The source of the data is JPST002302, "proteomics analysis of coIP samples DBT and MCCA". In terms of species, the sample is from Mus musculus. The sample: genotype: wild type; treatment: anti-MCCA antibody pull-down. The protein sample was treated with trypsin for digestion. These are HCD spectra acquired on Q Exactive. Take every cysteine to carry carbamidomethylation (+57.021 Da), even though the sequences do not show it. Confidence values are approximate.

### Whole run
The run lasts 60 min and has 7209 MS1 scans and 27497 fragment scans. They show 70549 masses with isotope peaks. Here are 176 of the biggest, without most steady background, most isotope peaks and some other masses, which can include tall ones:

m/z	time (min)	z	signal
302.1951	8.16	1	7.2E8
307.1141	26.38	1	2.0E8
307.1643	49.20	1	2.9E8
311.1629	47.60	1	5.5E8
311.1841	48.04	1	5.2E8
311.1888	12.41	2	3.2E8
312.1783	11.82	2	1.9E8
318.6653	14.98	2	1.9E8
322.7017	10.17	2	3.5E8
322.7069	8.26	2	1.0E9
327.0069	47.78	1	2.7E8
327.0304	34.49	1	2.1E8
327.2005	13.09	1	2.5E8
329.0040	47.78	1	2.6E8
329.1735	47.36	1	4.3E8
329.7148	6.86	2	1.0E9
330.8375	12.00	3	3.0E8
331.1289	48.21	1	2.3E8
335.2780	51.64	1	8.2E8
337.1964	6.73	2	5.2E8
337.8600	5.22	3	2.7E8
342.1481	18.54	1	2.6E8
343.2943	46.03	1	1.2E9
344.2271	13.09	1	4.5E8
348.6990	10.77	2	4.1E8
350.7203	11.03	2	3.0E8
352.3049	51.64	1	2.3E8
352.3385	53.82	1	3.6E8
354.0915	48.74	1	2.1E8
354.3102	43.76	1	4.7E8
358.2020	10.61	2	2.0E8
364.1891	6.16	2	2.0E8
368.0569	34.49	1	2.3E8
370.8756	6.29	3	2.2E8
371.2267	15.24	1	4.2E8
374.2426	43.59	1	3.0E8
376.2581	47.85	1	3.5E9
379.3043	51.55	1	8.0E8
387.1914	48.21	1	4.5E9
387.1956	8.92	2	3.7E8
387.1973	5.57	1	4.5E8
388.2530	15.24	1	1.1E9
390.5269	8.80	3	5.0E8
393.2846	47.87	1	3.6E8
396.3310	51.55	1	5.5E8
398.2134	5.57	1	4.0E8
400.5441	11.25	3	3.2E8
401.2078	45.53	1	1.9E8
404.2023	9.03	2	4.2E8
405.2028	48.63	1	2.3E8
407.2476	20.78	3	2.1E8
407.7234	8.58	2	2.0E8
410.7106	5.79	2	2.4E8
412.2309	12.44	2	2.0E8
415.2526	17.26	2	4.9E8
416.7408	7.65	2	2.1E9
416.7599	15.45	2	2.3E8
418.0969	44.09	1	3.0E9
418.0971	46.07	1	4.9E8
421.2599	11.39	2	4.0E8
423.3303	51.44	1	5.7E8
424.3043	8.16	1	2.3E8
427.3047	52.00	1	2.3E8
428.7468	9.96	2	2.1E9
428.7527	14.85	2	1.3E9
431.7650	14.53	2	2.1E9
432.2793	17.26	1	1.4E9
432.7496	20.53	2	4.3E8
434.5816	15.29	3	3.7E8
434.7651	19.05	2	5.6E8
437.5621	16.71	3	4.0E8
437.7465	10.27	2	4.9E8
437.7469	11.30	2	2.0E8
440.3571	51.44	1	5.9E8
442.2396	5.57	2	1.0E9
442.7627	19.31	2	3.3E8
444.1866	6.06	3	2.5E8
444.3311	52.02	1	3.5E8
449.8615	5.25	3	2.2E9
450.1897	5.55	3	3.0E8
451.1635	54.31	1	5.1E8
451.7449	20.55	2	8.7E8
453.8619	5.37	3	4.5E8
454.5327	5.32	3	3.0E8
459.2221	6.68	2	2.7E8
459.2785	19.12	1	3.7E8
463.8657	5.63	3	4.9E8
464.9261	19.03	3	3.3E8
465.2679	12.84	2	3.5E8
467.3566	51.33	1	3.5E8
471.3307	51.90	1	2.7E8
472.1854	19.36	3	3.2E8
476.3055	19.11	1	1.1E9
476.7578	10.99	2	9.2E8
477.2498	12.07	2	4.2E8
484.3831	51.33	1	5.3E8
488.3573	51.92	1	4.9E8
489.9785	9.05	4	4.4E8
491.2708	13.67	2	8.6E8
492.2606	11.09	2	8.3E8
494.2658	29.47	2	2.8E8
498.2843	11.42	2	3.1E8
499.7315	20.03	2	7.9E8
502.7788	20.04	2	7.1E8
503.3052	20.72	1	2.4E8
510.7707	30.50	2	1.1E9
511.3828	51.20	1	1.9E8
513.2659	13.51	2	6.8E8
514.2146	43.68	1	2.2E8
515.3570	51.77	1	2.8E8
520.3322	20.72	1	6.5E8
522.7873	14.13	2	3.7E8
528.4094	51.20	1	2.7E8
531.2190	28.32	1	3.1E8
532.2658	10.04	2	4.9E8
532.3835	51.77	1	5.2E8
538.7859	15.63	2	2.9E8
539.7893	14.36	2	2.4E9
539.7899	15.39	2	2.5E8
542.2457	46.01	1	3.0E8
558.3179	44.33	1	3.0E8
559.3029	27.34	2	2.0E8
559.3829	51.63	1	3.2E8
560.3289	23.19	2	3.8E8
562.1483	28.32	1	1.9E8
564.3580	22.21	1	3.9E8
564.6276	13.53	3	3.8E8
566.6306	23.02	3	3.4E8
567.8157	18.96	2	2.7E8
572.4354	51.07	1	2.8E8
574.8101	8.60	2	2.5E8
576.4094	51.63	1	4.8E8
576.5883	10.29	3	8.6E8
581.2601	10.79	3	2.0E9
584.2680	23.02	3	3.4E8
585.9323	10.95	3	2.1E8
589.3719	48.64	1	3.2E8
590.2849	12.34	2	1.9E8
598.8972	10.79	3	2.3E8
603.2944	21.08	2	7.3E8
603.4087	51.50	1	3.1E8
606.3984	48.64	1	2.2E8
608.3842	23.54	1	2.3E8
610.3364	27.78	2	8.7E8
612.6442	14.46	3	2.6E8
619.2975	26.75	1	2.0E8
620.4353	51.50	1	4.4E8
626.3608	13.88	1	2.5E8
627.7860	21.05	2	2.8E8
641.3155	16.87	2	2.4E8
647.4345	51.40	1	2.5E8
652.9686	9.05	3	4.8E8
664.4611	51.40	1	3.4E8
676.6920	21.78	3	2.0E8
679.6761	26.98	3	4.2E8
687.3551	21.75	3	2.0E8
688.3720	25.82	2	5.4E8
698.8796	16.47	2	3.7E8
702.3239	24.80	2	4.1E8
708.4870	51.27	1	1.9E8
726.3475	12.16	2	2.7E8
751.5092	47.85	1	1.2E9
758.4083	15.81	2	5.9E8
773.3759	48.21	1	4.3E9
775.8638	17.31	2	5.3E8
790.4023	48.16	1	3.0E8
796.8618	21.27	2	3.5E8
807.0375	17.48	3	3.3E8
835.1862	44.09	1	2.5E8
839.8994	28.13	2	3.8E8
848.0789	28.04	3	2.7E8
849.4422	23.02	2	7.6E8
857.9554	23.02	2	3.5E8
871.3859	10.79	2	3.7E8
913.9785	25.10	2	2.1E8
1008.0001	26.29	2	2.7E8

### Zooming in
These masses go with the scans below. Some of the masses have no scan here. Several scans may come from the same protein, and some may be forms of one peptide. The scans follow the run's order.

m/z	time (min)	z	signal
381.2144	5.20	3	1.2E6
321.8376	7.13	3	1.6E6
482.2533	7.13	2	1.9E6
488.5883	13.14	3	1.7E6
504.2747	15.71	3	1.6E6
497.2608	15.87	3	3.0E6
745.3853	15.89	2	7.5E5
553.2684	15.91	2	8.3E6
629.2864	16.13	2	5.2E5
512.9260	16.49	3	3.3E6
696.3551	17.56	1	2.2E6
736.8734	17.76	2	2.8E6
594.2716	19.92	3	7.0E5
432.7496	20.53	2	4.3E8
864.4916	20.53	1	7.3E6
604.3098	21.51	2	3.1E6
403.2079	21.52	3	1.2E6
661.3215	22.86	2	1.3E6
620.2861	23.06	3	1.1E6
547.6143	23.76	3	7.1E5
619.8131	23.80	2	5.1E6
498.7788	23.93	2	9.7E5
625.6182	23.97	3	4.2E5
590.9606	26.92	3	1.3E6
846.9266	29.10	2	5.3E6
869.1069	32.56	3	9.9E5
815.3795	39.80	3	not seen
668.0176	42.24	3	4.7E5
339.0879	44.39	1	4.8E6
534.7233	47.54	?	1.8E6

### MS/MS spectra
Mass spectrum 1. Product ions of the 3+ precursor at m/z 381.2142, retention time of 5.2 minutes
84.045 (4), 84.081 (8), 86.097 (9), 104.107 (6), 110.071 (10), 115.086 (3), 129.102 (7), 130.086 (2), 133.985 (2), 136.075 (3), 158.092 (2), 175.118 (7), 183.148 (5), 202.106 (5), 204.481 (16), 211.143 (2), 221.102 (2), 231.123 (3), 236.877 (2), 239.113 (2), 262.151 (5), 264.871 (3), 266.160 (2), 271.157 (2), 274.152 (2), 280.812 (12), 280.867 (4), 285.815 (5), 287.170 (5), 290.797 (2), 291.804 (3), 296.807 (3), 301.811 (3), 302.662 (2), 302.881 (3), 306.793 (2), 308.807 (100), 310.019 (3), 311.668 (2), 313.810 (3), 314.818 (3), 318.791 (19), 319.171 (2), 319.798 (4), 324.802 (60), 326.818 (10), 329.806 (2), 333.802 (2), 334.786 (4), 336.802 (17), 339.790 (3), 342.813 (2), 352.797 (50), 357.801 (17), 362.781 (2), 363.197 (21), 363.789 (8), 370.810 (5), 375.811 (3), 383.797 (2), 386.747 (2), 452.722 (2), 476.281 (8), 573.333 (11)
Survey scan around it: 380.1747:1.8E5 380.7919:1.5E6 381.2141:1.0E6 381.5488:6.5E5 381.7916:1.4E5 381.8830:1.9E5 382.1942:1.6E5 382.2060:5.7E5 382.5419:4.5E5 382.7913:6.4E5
Potential peptides:
#1 TKHTTPITSR (90%)
From: Nucleoside diphosphate-linked moiety X motif 6 (Nudt6, Q8CH40)
Explained peaks: {"y1": 175.118, "y2": 262.151, "y3": 363.197, "y4": 476.281, "y5": 573.333, "y5++": 287.170, "y1-NH3": 158.092, "imm. K-NH3": 84.081, "imm. L/I": 86.097, "imm. H": 110.071}

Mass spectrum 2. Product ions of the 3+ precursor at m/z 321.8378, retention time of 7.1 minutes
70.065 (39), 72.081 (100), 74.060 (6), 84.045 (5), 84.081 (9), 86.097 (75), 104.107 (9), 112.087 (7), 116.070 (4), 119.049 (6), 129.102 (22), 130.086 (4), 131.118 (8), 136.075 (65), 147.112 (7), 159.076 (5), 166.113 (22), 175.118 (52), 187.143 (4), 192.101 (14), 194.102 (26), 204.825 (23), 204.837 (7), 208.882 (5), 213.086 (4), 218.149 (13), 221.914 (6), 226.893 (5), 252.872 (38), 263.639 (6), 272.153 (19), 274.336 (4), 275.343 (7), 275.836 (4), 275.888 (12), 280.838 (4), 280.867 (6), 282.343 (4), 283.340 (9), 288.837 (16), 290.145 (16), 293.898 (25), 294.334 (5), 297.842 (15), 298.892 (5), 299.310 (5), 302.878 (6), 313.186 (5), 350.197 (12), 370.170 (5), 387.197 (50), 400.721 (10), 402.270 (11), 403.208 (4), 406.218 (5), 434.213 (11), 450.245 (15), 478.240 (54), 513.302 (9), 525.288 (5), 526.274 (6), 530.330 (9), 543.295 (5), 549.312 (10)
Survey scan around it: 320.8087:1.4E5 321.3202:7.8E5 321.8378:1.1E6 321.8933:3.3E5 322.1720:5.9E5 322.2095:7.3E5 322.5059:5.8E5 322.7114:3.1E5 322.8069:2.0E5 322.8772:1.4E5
Potential peptides:
#1 RYTGVPDR (98%)
From: Ig kappa chain V-V region MOPC 21 (P01634) (or a close relative)
Explained peaks: {"y1": 175.118, "y2": 290.145, "y3": 387.197, "y3++": 194.102, "b4": 478.240, "y3-NH3": 370.170, "b3-H2O": 403.208, "a4": 450.245, "internal TG": 159.076, "internal PD": 213.086, "imm. P": 70.065, "imm. V": 72.081, "imm. T": 74.060, "imm. R-NH3": 112.087, "imm. Y": 136.075}

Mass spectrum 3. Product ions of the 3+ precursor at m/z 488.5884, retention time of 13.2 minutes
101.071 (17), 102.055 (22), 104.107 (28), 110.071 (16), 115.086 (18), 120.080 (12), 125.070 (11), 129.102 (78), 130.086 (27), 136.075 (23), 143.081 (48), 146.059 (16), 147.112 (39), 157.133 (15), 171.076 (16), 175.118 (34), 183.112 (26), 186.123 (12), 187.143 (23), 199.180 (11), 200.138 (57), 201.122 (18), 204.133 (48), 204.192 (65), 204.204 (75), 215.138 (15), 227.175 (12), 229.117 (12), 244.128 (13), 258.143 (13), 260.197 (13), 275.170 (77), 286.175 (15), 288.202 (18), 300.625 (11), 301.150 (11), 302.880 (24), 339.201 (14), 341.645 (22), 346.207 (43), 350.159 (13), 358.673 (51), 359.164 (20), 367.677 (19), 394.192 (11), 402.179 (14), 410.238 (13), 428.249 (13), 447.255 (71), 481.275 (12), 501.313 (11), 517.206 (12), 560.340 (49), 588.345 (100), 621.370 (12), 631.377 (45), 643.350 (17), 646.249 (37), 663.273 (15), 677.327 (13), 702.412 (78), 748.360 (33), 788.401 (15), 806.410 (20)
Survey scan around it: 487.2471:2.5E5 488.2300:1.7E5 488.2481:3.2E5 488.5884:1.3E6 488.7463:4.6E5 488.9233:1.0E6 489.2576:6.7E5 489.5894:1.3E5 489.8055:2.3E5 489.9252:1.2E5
Potential peptides:
#1 QM[Dioxidation]KNEVAALTAAGK (60%)
From: ATP synthase F(1) complex subunit gamma, mitochondrial (Atp5f1c, Q91VR2), if the peptide is right
Explained peaks: {"y1": 147.112, "y2": 204.133, "y3": 275.170, "y4": 346.207, "y5": 447.255, "y6": 560.340, "y7": 631.377, "y8": 702.412, "b5": 663.273, "y1-H2O": 129.102, "y1-NH3": 130.086, "y2-H2O": 186.123, "y3-NH3": 258.143, "b3-H2O": 402.179, "b4-NH3": 517.206, "b5-NH3": 646.249, "a1": 101.071, "internal TAA": 244.128, "internal ALT": 286.175, "internal TAAG": 301.150, "imm. E": 102.055}

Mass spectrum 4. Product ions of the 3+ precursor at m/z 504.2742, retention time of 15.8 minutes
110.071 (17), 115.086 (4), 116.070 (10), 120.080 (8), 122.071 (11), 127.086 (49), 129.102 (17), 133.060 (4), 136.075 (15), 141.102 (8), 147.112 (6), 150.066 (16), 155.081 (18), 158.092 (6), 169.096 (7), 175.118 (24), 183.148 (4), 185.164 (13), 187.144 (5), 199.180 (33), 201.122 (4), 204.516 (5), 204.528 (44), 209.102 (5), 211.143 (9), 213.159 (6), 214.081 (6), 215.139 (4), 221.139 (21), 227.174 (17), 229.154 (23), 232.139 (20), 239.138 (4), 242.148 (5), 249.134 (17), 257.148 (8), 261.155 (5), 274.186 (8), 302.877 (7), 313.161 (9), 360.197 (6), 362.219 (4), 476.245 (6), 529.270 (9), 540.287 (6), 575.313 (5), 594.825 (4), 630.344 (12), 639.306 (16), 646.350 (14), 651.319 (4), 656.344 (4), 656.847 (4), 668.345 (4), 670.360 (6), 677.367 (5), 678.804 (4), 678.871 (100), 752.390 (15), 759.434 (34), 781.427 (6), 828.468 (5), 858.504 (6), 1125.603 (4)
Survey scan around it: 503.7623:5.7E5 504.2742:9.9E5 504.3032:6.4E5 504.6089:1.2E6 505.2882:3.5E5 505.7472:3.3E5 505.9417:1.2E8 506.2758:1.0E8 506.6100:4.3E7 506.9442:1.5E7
Potential peptides:
#1 GPPATAR[Dimethyl]FGVPAEGR (35%)
From: Heat shock protein beta-8 (Hspb8, Q9JK92), if the peptide is right
Explained peaks: {"y1": 175.118, "y2": 232.139, "y5": 529.270, "y11++": 594.825, "y12++": 630.344, "y13++": 678.871, "b2": 155.081, "y1-NH3": 158.092, "y13-NH3++": 670.360, "a2": 127.086, "imm. F": 120.080}

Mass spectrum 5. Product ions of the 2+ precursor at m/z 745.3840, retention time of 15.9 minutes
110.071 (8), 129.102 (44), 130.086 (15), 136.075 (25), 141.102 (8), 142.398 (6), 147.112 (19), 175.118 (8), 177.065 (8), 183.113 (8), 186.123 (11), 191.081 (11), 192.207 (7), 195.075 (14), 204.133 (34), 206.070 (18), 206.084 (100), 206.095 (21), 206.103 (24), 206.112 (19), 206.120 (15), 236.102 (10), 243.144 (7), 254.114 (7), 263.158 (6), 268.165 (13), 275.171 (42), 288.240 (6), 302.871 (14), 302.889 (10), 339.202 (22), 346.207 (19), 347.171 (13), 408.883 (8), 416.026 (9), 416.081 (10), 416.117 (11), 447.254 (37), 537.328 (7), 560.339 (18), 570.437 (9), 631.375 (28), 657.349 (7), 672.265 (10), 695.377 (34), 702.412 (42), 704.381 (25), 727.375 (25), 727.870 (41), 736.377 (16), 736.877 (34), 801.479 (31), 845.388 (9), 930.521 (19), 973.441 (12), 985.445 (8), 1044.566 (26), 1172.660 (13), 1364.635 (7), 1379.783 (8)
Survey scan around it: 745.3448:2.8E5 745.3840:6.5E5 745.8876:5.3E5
Potential peptides:
#1 [Acetyl]-QM[Oxidation]KNEVAALTAAGK (85%)
#2 QM[Oxidation]K[Acetyl]NEVAALTAAGK (15%)
From: ATP synthase F(1) complex subunit gamma, mitochondrial (Atp5f1c, Q91VR2)
Explained peaks for the first candidate: {"y1": 147.112, "y2": 204.133, "y3": 275.171, "y4": 346.207, "y5": 447.254, "y6": 560.339, "y7": 631.375, "y8": 702.412, "y9": 801.479, "y10": 930.521, "y11": 1044.566, "y12": 1172.660, "y1-H2O": 129.102, "y1-NH3": 130.086, "y2-H2O": 186.123, "b2-CH4SO": 254.114, "b5-NH3": 672.265, "parent-H2O++": 736.377, "parent-NH3++": 736.877}

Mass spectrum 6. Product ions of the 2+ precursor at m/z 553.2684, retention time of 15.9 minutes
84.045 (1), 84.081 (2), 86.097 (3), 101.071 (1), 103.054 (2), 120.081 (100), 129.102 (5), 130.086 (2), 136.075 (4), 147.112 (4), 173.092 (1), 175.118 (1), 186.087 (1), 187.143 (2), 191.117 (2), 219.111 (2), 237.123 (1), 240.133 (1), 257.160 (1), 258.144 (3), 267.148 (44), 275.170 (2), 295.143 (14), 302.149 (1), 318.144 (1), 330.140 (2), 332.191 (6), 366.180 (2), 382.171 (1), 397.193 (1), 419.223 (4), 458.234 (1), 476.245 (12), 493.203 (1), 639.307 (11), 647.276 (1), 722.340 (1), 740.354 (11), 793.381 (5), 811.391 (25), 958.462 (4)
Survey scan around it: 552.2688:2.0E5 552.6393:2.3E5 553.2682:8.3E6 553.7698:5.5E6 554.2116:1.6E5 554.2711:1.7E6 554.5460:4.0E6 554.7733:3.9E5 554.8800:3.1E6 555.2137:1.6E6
Potential peptides:
#1 FFATYGSGQK (99%)
From: Small ribosomal subunit protein mS23 (Mrps23, Q8VE22)
Explained peaks: {"y1": 147.112, "y2": 275.170, "y3": 332.191, "y4": 419.223, "y5": 476.245, "y6": 639.307, "y7": 740.354, "y8": 811.391, "y9": 958.462, "b2": 295.143, "b3": 366.180, "y1-H2O": 129.102, "y1-NH3": 130.086, "y2-H2O": 257.160, "y2-NH3": 258.144, "y5-H2O": 458.234, "y7-H2O": 722.340, "y8-H2O": 793.381, "y8-H2O++": 397.193, "a2": 267.148, "internal AT": 173.092, "internal GQ": 186.087, "internal FA-CO": 191.117, "internal FA": 219.111, "internal GSGQ": 330.140, "imm. Q-NH3": 84.045, "imm. K-NH3": 84.081, "imm. Q": 101.071, "imm. F": 120.081, "imm. Y": 136.075}

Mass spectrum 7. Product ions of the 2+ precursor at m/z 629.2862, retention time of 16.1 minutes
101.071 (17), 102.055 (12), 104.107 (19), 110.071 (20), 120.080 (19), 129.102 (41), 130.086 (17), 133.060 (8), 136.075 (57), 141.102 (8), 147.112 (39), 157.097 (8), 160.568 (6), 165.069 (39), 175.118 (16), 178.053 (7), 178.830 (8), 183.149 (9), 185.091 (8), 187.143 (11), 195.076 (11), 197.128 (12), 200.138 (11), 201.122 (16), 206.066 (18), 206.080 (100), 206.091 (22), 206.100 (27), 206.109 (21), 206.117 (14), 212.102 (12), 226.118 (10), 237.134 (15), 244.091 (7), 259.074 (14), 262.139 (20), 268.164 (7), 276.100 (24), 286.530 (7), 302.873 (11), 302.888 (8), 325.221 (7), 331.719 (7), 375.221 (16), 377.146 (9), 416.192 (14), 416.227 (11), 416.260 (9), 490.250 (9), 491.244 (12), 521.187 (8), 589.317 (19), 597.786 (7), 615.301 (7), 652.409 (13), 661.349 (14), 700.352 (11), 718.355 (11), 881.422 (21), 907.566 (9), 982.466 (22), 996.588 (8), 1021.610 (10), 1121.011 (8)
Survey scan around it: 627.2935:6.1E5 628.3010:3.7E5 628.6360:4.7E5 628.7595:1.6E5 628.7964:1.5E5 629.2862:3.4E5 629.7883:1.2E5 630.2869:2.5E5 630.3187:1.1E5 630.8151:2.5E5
Potential peptides:
#1 M[Oxidation]QTYEVDLN[Deamidated]K (99%)
From: Succinate dehydrogenase [ubiquinone] iron-sulfur subunit, mitochondrial (Sdhb, Q9CQA3)
Explained peaks: {"y1": 147.112, "y2": 262.139, "y3": 375.221, "y4": 490.250, "y5": 589.317, "y6": 718.355, "y7": 881.422, "y8": 982.466, "b2": 276.100, "b3": 377.146, "y1-H2O": 129.102, "y1-NH3": 130.086, "y6-H2O": 700.352, "b2-CH4SO": 212.102, "b2-NH3": 259.074, "imm. Q": 101.071, "imm. E": 102.055, "imm. Y": 136.075}

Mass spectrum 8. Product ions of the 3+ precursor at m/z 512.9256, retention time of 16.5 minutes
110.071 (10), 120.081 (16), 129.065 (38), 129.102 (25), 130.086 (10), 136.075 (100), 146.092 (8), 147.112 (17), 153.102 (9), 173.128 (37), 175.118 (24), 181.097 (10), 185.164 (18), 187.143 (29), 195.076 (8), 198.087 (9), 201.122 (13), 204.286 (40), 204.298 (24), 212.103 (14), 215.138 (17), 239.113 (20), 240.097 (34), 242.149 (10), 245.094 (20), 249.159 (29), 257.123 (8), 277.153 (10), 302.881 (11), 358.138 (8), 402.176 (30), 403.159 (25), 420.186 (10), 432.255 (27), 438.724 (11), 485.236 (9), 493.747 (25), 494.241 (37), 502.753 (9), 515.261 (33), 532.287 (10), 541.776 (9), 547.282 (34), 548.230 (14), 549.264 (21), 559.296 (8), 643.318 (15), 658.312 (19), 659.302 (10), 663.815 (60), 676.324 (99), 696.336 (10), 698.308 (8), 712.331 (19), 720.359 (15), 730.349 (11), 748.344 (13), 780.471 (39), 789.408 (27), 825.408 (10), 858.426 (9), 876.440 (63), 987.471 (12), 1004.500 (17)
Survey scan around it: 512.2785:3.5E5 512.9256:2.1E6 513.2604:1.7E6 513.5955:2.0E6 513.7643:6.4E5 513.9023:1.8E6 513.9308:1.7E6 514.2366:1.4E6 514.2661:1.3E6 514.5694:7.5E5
Potential peptides:
#1 QQYLQSIEDREK (99%)
From: Succinate dehydrogenase [ubiquinone] iron-sulfur subunit, mitochondrial (Sdhb, Q9CQA3)
Explained peaks: {"y1": 147.112, "y3": 432.255, "y4": 547.282, "y5": 676.324, "y6": 789.408, "y7": 876.440, "y7++": 438.724, "y8": 1004.500, "y8++": 502.753, "y9++": 559.296, "b2": 257.123, "b3": 420.186, "y1-H2O": 129.102, "y1-NH3": 130.086, "y5-H2O": 658.312, "y5-NH3": 659.302, "y7-H2O": 858.426, "y8-NH3": 987.471, "y8-H2O++": 493.747, "y8-NH3++": 494.241, "y11-NH3++": 696.336, "b2-H2O": 239.113, "b2-NH3": 240.097, "b3-H2O": 402.176, "b3-NH3": 403.159, "b4-H2O": 515.261, "b5-H2O": 643.318, "b6-H2O": 730.349, "internal SI-CO": 173.128, "internal SI": 201.122, "internal LQ": 242.149, "internal YL-CO": 249.159, "internal YL": 277.153, "imm. Y": 136.075}

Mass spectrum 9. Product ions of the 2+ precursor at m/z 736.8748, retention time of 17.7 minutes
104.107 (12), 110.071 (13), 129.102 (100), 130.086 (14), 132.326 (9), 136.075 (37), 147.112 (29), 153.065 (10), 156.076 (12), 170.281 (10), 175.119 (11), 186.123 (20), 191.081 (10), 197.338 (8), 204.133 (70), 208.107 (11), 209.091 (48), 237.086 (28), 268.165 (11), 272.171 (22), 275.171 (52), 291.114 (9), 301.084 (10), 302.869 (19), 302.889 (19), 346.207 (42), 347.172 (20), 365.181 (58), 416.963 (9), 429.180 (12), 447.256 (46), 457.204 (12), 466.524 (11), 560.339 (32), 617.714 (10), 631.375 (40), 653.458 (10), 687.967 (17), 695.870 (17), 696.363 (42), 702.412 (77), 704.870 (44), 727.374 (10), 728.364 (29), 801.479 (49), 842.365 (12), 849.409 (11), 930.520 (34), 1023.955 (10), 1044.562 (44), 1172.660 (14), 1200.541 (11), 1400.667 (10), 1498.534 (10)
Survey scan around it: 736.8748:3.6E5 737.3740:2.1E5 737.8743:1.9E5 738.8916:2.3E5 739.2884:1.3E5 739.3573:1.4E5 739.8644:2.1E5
Relative to scan 5, the neutral mass is about 17.02 Da lighter. Recurring here: that scan's y4, y5, y6, y7, y8, y9, y10 and y11.
Potential peptides:
#1 [Gln->pyro-Glu]-QM[Oxidation]K[Acetyl]NEVAALTAAGK (99%)
From: ATP synthase F(1) complex subunit gamma, mitochondrial (Atp5f1c, Q91VR2)
Explained peaks: {"y1": 147.112, "y2": 204.133, "y3": 275.171, "y4": 346.207, "y5": 447.256, "y6": 560.339, "y7": 631.375, "y8": 702.412, "y9": 801.479, "y10": 930.520, "y11": 1044.562, "b3": 429.180, "b7": 842.365, "b8++": 457.204, "y1-H2O": 129.102, "y1-NH3": 130.086, "y2-H2O": 186.123, "b3-CH4SO": 365.181, "b8-CH4SO": 849.409, "parent-CH4SO++": 704.870, "parent-NH3++": 728.364}

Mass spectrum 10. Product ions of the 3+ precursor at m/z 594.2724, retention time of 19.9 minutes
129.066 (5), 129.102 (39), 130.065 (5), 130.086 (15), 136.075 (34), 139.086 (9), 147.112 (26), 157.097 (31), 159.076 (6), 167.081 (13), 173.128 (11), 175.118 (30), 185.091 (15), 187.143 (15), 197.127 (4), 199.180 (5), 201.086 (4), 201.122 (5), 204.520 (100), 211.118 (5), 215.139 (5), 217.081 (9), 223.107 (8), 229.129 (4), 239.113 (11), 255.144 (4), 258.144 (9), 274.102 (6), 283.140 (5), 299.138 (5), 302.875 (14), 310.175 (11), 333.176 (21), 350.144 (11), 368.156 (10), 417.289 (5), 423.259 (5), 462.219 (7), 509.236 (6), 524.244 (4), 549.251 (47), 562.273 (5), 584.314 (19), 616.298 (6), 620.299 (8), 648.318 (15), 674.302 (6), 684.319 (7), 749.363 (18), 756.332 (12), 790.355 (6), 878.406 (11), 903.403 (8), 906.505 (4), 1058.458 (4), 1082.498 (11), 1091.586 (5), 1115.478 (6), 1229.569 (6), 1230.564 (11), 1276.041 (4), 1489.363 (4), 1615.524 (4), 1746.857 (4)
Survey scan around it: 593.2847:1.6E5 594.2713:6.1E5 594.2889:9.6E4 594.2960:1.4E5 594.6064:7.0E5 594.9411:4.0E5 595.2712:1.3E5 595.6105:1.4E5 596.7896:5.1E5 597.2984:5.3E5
Potential peptides:
#1 [Acetyl]-AAETHFGFETVSEGEK (80%)
From: 2-methoxy-6-polyprenyl-1,4-benzoquinol methylase, mitochondrial (Coq5, Q9CXI0), if the peptide is right
Explained peaks: {"y1": 147.112, "y3": 333.176, "y4": 462.219, "y5": 549.251, "y6": 648.318, "y7": 749.363, "y8": 878.406, "y10": 1082.498, "y11": 1229.569, "b2": 185.091, "b7": 756.332, "b8": 903.403, "y1-H2O": 129.102, "y1-NH3": 130.086, "y2-H2O": 258.144, "y14-NH3++": 790.355, "b2-H2O": 167.081, "b10-H2O": 1115.478, "a2": 157.097, "internal SEG": 274.102, "internal ETH-H2O": 350.144, "internal ETH": 368.156}

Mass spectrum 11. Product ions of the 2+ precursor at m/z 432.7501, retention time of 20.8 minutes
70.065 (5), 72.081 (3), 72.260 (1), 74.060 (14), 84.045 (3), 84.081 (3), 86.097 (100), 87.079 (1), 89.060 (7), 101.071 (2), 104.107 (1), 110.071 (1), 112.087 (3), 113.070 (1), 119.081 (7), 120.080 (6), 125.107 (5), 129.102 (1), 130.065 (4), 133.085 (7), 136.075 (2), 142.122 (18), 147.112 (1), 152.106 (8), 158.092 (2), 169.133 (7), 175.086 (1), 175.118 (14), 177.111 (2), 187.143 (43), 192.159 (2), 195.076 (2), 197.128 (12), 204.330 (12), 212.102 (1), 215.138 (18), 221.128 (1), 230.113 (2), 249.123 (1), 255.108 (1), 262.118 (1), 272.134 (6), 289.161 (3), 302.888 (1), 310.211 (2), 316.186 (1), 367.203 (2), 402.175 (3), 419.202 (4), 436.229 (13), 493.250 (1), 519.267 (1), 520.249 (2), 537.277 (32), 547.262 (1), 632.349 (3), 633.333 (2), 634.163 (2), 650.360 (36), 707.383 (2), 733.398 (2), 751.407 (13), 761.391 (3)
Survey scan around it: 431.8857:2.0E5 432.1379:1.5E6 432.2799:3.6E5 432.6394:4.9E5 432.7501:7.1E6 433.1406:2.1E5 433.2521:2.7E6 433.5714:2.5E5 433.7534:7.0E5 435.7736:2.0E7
Potential peptides:
#1 LTLTFNR (99%)
From: ATP synthase F(1) complex subunit gamma, mitochondrial (Atp5f1c, Q91VR2)
Explained peaks: {"y1": 175.118, "y2": 289.161, "y3": 436.229, "y4": 537.277, "y5": 650.360, "y6": 751.407, "b2": 215.138, "y1-NH3": 158.092, "y2-NH3": 272.134, "y3-NH3": 419.202, "y4-H2O": 519.267, "y4-NH3": 520.249, "y5-H2O": 632.349, "y5-NH3": 633.333, "y6-H2O": 733.398, "y6-H2O++": 367.203, "b2-H2O": 197.128, "b3-H2O": 310.211, "a2": 187.143, "internal TF-CO": 221.128, "internal TF": 249.123, "internal FN": 262.118, "internal TLT": 316.186, "imm. T": 74.060, "imm. L/I": 86.097, "imm. R-NH3": 112.087, "imm. F": 120.080}

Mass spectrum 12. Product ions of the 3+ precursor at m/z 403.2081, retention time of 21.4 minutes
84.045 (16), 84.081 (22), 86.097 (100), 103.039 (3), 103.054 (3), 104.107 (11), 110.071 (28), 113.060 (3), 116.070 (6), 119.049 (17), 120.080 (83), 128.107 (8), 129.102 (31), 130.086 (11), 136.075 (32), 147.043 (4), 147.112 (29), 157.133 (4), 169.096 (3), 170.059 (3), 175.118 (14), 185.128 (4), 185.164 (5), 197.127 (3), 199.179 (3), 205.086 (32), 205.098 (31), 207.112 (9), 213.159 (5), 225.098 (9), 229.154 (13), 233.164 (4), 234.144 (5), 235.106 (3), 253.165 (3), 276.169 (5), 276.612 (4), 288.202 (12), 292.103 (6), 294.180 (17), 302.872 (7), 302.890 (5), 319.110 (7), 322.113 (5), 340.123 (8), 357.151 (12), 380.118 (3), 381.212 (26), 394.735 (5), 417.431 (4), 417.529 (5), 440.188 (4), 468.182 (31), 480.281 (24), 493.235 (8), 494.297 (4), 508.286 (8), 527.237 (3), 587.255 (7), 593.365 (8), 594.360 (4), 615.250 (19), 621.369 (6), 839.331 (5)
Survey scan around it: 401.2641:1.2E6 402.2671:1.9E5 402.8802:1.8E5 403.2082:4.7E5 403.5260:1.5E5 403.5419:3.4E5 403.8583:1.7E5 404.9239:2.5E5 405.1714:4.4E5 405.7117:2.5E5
Potential peptides:
#1 HSDQFLVSFK (99%)
From: ATP synthase F(1) complex subunit gamma, mitochondrial (Atp5f1c, Q91VR2)
Explained peaks: {"y1": 147.112, "y2": 294.180, "y3": 381.212, "y4": 480.281, "y5": 593.365, "b2": 225.098, "b3": 340.123, "b4": 468.182, "b5": 615.250, "y1-H2O": 129.102, "y1-NH3": 130.086, "y2-H2O": 276.169, "b3-H2O": 322.113, "a4": 440.188, "a5": 587.255, "internal LV-CO": 185.164, "internal SF-CO": 207.112, "internal LV": 213.159, "internal SF": 235.106, "imm. Q-NH3": 84.045, "imm. K-NH3": 84.081, "imm. L/I": 86.097, "imm. H": 110.071, "imm. F": 120.080}

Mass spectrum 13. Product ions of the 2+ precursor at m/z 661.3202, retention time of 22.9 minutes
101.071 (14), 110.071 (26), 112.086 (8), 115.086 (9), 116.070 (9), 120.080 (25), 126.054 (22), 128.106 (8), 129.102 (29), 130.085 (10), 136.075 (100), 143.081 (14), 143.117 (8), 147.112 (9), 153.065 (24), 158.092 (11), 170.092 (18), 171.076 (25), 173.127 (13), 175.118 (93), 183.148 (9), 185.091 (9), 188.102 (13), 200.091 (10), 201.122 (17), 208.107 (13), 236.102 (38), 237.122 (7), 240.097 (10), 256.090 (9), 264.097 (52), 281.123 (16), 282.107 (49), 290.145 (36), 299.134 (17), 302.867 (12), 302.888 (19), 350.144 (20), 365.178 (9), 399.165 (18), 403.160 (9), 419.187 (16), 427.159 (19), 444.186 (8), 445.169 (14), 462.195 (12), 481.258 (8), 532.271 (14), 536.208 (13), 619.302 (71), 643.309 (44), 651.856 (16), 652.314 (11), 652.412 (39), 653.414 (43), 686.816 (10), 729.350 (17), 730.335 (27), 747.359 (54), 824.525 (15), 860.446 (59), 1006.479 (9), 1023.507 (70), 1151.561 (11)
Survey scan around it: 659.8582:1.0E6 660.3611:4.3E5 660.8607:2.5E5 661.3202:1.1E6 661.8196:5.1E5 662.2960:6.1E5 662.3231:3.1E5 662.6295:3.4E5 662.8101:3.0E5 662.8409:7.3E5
Potential peptides:
#1 [Acetyl]-QQYLQSIEDR (70%)
From: Succinate dehydrogenase [ubiquinone] iron-sulfur subunit, mitochondrial (Sdhb, Q9CQA3), if the peptide is right
Explained peaks: {"y1": 175.118, "y2": 290.145, "y3": 419.187, "y4": 532.271, "y5": 619.302, "y6": 747.359, "y7": 860.446, "y8": 1023.507, "y9": 1151.561, "b1": 171.076, "b2": 299.134, "b3": 462.195, "y1-NH3": 158.092, "y6-H2O": 729.350, "y6-NH3": 730.335, "y6-H2O++": 365.178, "y8-NH3": 1006.479, "b2-H2O": 281.123, "b2-NH3": 282.107, "b3-H2O": 444.186, "b3-NH3": 445.169, "a1": 143.081, "parent-H2O++": 652.314, "internal SI-CO": 173.127, "internal SI": 201.122, "imm. Q": 101.071, "imm. R-NH3": 112.086, "imm. Y": 136.075}

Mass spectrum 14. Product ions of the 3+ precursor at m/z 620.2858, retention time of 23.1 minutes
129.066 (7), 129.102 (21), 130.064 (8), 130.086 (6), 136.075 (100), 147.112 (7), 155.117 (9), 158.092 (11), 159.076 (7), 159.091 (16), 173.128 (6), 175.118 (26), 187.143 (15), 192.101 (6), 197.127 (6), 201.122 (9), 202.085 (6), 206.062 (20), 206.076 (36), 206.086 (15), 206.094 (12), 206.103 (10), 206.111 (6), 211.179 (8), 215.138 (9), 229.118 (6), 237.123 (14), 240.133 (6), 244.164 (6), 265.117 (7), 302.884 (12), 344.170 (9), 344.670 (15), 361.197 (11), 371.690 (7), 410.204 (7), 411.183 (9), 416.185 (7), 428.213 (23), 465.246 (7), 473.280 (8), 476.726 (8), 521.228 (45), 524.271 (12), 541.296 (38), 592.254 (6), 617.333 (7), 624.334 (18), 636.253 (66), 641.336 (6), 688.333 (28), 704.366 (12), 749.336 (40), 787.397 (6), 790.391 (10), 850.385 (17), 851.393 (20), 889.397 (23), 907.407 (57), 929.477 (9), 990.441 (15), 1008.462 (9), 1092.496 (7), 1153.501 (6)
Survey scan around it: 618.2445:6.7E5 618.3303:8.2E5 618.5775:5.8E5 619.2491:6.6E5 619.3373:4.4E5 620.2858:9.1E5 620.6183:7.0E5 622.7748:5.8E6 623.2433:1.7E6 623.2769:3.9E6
Potential peptides:
#1 [Acetyl]-KGTDIMYTGTLDCWR (75%)
#2 K[Acetyl]GTDIMYTGTLDCWR (25%)
From: ADP/ATP translocase 2 (Slc25a5, P51881)
Explained peaks for the first candidate: {"y1": 175.118, "y2": 361.197, "y3": 521.228, "y4": 636.253, "y5": 749.336, "y6": 850.385, "y7": 907.407, "y8": 1008.462, "b6": 688.333, "b6++": 344.670, "b7": 851.393, "b8++": 476.726, "y1-NH3": 158.092, "y2-NH3": 344.170, "y7-H2O": 889.397, "y8-H2O": 990.441, "y9-H2O": 1153.501, "b10-H2O": 1092.496, "internal GT": 159.076, "internal TL-CO": 187.143, "internal TL-H2O": 197.127, "internal DI-CO": 201.122, "internal TL": 215.138, "internal DI": 229.118, "internal YT-CO": 237.123, "internal YT": 265.117, "imm. Y": 136.075, "imm. W": 159.091}

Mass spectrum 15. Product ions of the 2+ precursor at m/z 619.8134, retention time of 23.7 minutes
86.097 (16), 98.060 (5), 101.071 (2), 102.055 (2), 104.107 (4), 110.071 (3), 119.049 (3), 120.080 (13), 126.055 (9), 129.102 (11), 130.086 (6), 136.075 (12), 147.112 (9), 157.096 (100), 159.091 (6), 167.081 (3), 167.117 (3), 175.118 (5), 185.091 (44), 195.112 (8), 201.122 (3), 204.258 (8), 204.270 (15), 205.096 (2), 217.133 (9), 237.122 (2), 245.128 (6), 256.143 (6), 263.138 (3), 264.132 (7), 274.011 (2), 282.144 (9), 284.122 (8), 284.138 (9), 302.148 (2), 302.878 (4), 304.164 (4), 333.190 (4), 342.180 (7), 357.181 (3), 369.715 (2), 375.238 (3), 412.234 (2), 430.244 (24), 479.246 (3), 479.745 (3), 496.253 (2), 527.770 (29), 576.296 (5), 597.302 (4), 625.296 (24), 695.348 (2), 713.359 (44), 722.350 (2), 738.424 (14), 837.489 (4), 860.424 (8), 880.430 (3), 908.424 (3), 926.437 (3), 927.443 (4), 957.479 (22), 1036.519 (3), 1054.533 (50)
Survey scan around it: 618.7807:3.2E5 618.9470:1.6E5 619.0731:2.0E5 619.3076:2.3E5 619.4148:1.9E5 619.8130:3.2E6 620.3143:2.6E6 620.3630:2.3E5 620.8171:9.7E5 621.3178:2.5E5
Potential peptides:
#1 SPPPFPGEPWK (99%)
From: Heat shock protein beta-8 (Hspb8, Q9JK92)
Explained peaks: {"y1": 147.112, "y2": 333.190, "y3": 430.244, "y6": 713.359, "y6++": 357.181, "y7": 860.424, "y8": 957.479, "y8++": 479.246, "y9": 1054.533, "y9++": 527.770, "y10++": 576.296, "b2": 185.091, "b3": 282.144, "y1-H2O": 129.102, "y1-NH3": 130.086, "y3-H2O": 412.234, "y6-H2O": 695.348, "y9-H2O": 1036.519, "b2-H2O": 167.081, "b3-H2O": 264.132, "a2": 157.096, "internal PP-CO": 167.117, "internal PP": 195.112, "internal PF-CO": 217.133, "internal PF": 245.128, "internal PW-CO": 256.143, "internal PGE": 284.122, "internal PW": 284.138, "internal FPG": 302.148, "internal PPF": 342.180, "internal PPFPG": 496.253, "internal PPFPGE": 625.296, "imm. E": 102.055, "imm. F": 120.080, "imm. W": 159.091, "y8++ iso1": 479.745}

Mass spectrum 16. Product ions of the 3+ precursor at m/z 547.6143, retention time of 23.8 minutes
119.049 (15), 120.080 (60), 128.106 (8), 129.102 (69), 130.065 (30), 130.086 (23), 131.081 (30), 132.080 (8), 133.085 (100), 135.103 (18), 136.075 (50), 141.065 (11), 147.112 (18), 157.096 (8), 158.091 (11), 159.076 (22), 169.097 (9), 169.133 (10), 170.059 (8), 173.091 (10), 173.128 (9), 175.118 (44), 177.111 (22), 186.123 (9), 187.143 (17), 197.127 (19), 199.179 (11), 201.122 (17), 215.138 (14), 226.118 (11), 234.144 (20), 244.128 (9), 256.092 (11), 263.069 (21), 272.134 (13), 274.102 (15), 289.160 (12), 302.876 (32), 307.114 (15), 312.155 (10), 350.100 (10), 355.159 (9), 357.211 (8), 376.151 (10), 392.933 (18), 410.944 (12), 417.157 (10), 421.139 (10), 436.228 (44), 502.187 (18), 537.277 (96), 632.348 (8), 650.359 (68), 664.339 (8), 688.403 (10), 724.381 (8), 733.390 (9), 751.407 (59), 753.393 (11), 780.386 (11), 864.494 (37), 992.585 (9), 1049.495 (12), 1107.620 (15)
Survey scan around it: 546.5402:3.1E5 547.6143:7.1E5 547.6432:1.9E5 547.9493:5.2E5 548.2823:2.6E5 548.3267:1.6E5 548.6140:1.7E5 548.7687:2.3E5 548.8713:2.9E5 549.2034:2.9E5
Compared with scan 11, the neutral mass is about 776.34 Da heavier. Shared peaks include scan 11's y1, y2, y3, y4, y5 and y6.
Potential peptides:
#1 ASDM[Oxidation]IDKLTLTFNR (99%)
From: ATP synthase F(1) complex subunit gamma, mitochondrial (Atp5f1c, Q91VR2)
Explained peaks: {"y1": 175.118, "y2": 289.160, "y3": 436.228, "y4": 537.277, "y5": 650.359, "y6": 751.407, "y7": 864.494, "y8": 992.585, "y9": 1107.620, "b2": 159.076, "b3": 274.102, "b4": 421.139, "y1-NH3": 158.091, "y2-NH3": 272.134, "y5-H2O": 632.348, "y6-H2O": 733.390, "b2-H2O": 141.065, "b3-H2O": 256.092, "a2": 131.081, "internal LT-CO": 187.143, "internal LT-H2O": 197.127, "internal LT": 215.138, "internal DK": 244.128, "internal DM[Oxidation]": 263.069, "internal SDM[Oxidation]": 350.100, "internal IDK": 357.211, "internal DM[Oxidation]I": 376.151, "imm. F": 120.080}

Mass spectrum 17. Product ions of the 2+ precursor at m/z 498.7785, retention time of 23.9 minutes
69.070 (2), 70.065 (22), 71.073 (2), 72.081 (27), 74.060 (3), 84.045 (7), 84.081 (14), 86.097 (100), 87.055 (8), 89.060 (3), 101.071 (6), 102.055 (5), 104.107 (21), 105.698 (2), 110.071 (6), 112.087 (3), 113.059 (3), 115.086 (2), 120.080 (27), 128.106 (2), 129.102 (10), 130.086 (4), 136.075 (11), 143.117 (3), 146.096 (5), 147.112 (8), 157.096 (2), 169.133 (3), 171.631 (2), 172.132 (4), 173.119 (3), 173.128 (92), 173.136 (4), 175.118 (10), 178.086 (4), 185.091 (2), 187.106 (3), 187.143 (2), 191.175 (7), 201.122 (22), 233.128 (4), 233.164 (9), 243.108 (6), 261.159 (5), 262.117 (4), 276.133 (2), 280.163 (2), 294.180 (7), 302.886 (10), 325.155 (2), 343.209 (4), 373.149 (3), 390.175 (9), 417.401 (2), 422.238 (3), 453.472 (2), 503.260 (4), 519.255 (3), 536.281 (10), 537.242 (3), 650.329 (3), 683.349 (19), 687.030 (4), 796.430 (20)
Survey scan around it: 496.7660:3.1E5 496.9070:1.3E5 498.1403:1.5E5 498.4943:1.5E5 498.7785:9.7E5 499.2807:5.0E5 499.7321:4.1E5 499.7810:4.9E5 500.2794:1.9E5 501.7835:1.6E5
Potential peptides:
#1 SIIFNQFK (99%)
From: ATP synthase F(1) complex subunit gamma, mitochondrial (Atp5f1c, Q91VR2)
Explained peaks: {"y1": 147.112, "y2": 294.180, "y3": 422.238, "y4": 536.281, "y5": 683.349, "y6": 796.430, "b2": 201.122, "y1-H2O": 129.102, "y1-NH3": 130.086, "y4-NH3": 519.255, "a2": 173.128, "internal IF-CO": 233.164, "internal NQ": 243.108, "internal IF": 261.159, "internal FN": 262.117, "internal QF": 276.133, "internal FNQ": 390.175, "internal IFNQ": 503.260, "internal FNQF": 537.242, "imm. Q-NH3": 84.045, "imm. K-NH3": 84.081, "imm. L/I": 86.097, "imm. N": 87.055, "imm. Q": 101.071, "imm. F": 120.080}

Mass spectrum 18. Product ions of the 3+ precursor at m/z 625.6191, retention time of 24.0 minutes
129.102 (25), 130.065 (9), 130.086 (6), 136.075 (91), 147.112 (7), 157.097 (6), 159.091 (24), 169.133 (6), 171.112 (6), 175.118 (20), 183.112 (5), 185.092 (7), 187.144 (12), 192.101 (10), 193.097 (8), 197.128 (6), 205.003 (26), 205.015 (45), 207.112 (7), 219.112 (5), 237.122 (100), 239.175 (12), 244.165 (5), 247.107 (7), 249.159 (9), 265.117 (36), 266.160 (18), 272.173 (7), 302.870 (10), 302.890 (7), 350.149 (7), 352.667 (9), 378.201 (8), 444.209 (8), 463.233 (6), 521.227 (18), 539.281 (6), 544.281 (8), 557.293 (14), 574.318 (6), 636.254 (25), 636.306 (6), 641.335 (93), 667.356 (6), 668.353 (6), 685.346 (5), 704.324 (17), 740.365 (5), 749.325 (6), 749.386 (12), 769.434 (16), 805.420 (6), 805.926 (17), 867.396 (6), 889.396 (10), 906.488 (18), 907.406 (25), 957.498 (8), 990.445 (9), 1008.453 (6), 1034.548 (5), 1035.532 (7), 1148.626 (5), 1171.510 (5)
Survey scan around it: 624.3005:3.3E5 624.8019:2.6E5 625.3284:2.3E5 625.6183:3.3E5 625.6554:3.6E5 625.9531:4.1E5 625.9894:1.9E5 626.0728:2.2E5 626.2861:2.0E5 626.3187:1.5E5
Potential peptides:
#1 [Acetyl]-KGTDIM[Oxidation]YTGTLDCWR (80%)
#2 K[Acetyl]GTDIM[Oxidation]YTGTLDCWR (15%)
From: ADP/ATP translocase 2 (Slc25a5, P51881)
Explained peaks for the first candidate: {"y1": 175.118, "y3": 521.227, "y4": 636.254, "y7": 907.406, "y8": 1008.453, "y9": 1171.510, "b1": 171.112, "b4": 444.209, "b5": 557.293, "b6": 704.324, "b6++": 352.667, "b7": 867.396, "y7-H2O": 889.396, "y8-H2O": 990.445, "b5-H2O": 539.281, "imm. Y": 136.075, "imm. W": 159.091}

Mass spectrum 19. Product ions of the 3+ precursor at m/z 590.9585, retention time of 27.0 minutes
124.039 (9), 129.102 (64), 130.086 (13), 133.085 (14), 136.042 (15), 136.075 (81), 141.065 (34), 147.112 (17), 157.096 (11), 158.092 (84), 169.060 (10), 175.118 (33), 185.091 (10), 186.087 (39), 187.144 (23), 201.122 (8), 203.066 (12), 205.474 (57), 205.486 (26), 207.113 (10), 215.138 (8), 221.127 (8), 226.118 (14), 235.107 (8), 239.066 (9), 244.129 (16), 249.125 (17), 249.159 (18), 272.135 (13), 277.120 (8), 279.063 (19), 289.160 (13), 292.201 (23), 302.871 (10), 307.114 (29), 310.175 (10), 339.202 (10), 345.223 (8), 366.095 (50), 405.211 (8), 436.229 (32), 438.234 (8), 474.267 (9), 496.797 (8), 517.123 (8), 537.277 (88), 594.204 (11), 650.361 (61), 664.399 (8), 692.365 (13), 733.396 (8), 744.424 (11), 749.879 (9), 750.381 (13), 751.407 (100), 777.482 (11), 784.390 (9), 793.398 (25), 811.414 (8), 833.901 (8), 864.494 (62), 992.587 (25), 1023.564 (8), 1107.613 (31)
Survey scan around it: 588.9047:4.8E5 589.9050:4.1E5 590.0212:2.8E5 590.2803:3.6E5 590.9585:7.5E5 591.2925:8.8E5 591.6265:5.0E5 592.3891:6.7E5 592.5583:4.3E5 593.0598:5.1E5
Against scan 11, this peptide measures about 906.37 Da heavier. Shared peaks include scan 11's y1, y2, y3, y4, y5 and y6.
Potential peptides:
#1 NASDM[Dioxidation]IDKLTLTFNR (90%)
From: ATP synthase F(1) complex subunit gamma, mitochondrial (Atp5f1c, Q91VR2)
Explained peaks: {"y1": 175.118, "y2": 289.160, "y3": 436.229, "y4": 537.277, "y5": 650.361, "y6": 751.407, "y7": 864.494, "y8": 992.587, "y8++": 496.797, "y9": 1107.613, "y11++": 692.365, "y12++": 749.879, "y13++": 793.398, "b2": 186.087, "y2-NH3": 272.135, "y6-H2O": 733.396, "y13-H2O++": 784.390, "b2-NH3": 169.060, "a2": 158.092, "internal LT-CO": 187.144, "internal SD": 203.066, "internal LT": 215.138, "internal TF-CO": 221.127, "internal DK": 244.129, "internal TF": 249.125, "internal M[Dioxidation]I": 277.120, "internal DM[Dioxidation]": 279.063, "internal SDM[Dioxidation]": 366.095, "y12++ iso1": 750.381}

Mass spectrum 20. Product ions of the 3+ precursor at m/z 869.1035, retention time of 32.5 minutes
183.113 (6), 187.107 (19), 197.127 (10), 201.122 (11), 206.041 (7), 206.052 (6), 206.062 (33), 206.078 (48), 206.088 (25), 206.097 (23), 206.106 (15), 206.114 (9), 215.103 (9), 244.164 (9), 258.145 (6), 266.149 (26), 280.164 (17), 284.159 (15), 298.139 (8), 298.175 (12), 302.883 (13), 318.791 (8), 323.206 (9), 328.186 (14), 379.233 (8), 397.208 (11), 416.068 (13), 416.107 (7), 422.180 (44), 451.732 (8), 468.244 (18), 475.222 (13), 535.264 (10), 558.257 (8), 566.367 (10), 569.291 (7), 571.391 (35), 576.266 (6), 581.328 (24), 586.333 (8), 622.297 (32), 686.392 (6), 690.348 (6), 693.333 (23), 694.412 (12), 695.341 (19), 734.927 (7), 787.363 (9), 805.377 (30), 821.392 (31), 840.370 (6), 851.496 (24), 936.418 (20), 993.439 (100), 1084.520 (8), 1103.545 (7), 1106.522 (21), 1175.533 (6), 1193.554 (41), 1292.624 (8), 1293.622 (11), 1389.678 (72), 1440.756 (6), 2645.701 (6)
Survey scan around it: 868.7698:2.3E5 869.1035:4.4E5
Potential peptides:
#1 DVLM[Oxidation]TQTPLSLPVSLGDQASISCR as its M+1 isotope (85%)
From: a variant or close relative of Igk protein (Igk, Q58EU8)
Explained peaks: {"y3": 422.180, "y4": 535.264, "y5": 622.297, "y6": 693.333, "y7": 821.392, "y8": 936.418, "y9": 993.439, "y10": 1106.522, "y11": 1193.554, "y12": 1292.624, "y13": 1389.678, "y13++": 695.341, "b2": 215.103, "b3": 328.186, "b4": 475.222, "b5": 576.266, "b7": 805.377, "b5-H2O": 558.257, "b7-H2O": 787.363, "a2": 187.107, "internal LS-H2O": 183.113, "internal PV": 197.127, "internal LS": 201.122, "internal SLG": 258.145, "internal PVS-H2O": 266.149, "internal PLS-H2O": 280.164, "internal PVS": 284.159, "internal PLS": 298.175, "internal PVSLGD": 569.291, "y12 iso1": 1293.622}

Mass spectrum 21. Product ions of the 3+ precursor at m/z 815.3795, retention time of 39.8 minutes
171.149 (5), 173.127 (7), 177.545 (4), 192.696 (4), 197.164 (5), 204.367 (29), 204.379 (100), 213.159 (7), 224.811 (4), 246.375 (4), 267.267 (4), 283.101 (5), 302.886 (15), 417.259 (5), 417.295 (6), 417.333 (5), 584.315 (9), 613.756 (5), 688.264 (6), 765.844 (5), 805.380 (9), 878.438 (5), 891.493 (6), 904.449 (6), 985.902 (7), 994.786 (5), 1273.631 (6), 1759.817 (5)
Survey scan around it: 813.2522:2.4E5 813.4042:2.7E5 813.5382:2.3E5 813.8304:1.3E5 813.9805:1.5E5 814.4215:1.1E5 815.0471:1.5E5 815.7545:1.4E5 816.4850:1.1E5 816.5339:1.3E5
Potential peptides: unassigned

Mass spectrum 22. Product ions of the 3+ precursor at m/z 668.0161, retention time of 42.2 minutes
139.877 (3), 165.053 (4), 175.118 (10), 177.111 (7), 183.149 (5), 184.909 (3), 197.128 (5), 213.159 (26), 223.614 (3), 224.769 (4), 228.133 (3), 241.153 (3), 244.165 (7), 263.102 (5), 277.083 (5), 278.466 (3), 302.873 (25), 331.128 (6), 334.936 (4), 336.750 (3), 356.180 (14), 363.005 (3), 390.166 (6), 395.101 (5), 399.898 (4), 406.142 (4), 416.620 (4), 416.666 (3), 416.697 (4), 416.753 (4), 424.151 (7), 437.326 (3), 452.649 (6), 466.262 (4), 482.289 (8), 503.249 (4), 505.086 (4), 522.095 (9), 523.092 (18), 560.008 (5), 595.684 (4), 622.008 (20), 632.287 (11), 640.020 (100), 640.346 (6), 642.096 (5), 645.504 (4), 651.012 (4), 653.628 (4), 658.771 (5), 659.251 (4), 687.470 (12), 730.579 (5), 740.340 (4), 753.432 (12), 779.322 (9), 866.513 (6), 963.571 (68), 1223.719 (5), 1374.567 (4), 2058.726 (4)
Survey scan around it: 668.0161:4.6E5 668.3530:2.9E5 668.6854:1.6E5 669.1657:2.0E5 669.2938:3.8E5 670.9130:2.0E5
Potential peptides:
#1 [Delta:H(2)C(2)]-TLDFEM[Oxidation]FLPILQHISR (90%)
From: Myosin light chain 4 (Myl4, P09541)
Explained peaks: {"y1": 175.118, "y5": 640.346, "y6": 753.432, "y7": 866.513, "y8": 963.571, "y8++": 482.289, "y10": 1223.719, "b2": 241.153, "b3": 356.180, "b4": 503.249, "b5": 632.287, "b6": 779.322, "a2": 213.159, "internal FEM[Oxidation]-H2O": 406.142, "internal FEM[Oxidation]": 424.151}

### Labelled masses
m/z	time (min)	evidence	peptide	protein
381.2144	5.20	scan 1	TKHTTPITSR	Nudt6
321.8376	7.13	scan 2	RYTGVPDR	Ig kappa chain V-V region MOPC 21 (P01634) (or a close relative)
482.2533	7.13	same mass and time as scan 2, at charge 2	RYTGVPDR	Ig kappa chain V-V region MOPC 21 (P01634) (or a close relative)
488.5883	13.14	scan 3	QM[Dioxidation]KNEVAALTAAGK (uncertain)	Atp5f1c, if the peptide is right
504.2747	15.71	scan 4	GPPATAR[Dimethyl]FGVPAEGR (only a guess)	Hspb8, if the peptide is right
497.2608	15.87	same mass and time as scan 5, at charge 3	[Acetyl]-QM[Oxidation]KNEVAALTAAGK (site uncertain)	Atp5f1c
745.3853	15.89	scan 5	[Acetyl]-QM[Oxidation]KNEVAALTAAGK (site uncertain)	Atp5f1c
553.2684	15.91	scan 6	FFATYGSGQK	Mrps23
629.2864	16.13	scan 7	M[Oxidation]QTYEVDLN[Deamidated]K	Sdhb
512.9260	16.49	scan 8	QQYLQSIEDREK	Sdhb
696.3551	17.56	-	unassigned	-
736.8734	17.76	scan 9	[Gln->pyro-Glu]-QM[Oxidation]K[Acetyl]NEVAALTAAGK	Atp5f1c
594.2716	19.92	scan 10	[Acetyl]-AAETHFGFETVSEGEK (uncertain)	Coq5, if the peptide is right
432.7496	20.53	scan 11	LTLTFNR	Atp5f1c
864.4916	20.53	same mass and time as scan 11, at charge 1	LTLTFNR	Atp5f1c
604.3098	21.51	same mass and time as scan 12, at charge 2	HSDQFLVSFK	Atp5f1c
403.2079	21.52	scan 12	HSDQFLVSFK	Atp5f1c
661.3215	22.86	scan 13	[Acetyl]-QQYLQSIEDR (uncertain)	Sdhb, if the peptide is right
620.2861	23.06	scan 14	[Acetyl]-KGTDIMYTGTLDCWR (site uncertain)	Slc25a5
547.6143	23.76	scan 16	ASDM[Oxidation]IDKLTLTFNR	Atp5f1c
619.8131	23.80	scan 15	SPPPFPGEPWK	Hspb8
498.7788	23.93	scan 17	SIIFNQFK	Atp5f1c
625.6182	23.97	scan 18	[Acetyl]-KGTDIM[Oxidation]YTGTLDCWR (site uncertain)	Slc25a5
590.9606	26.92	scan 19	NASDM[Dioxidation]IDKLTLTFNR	Atp5f1c
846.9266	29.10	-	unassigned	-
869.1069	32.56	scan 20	DVLM[Oxidation]TQTPLSLPVSLGDQASISCR as its M+1 isotope	a variant or close relative of Igk
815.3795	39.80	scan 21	unassigned	-
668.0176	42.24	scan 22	[Delta:H(2)C(2)]-TLDFEM[Oxidation]FLPILQHISR	Myl4
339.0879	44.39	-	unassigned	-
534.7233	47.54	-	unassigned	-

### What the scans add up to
- Scans 5, 9, 11, 12, 16, 17 and 19: 6 peptides of ATP synthase F(1) complex subunit gamma, mitochondrial (Atp5f1c, Q91VR2). These scans cover residues 113-126, 145-154, 184-191 and 263-277 of its 298 residues. Scan 3 may belong here too.
- Scans 7 and 8: 2 peptides of Succinate dehydrogenase [ubiquinone] iron-sulfur subunit, mitochondrial (Sdhb, Q9CQA3). These scans cover residues 60-69 and 170-181 of its 282 residues. Scan 13 may belong here too.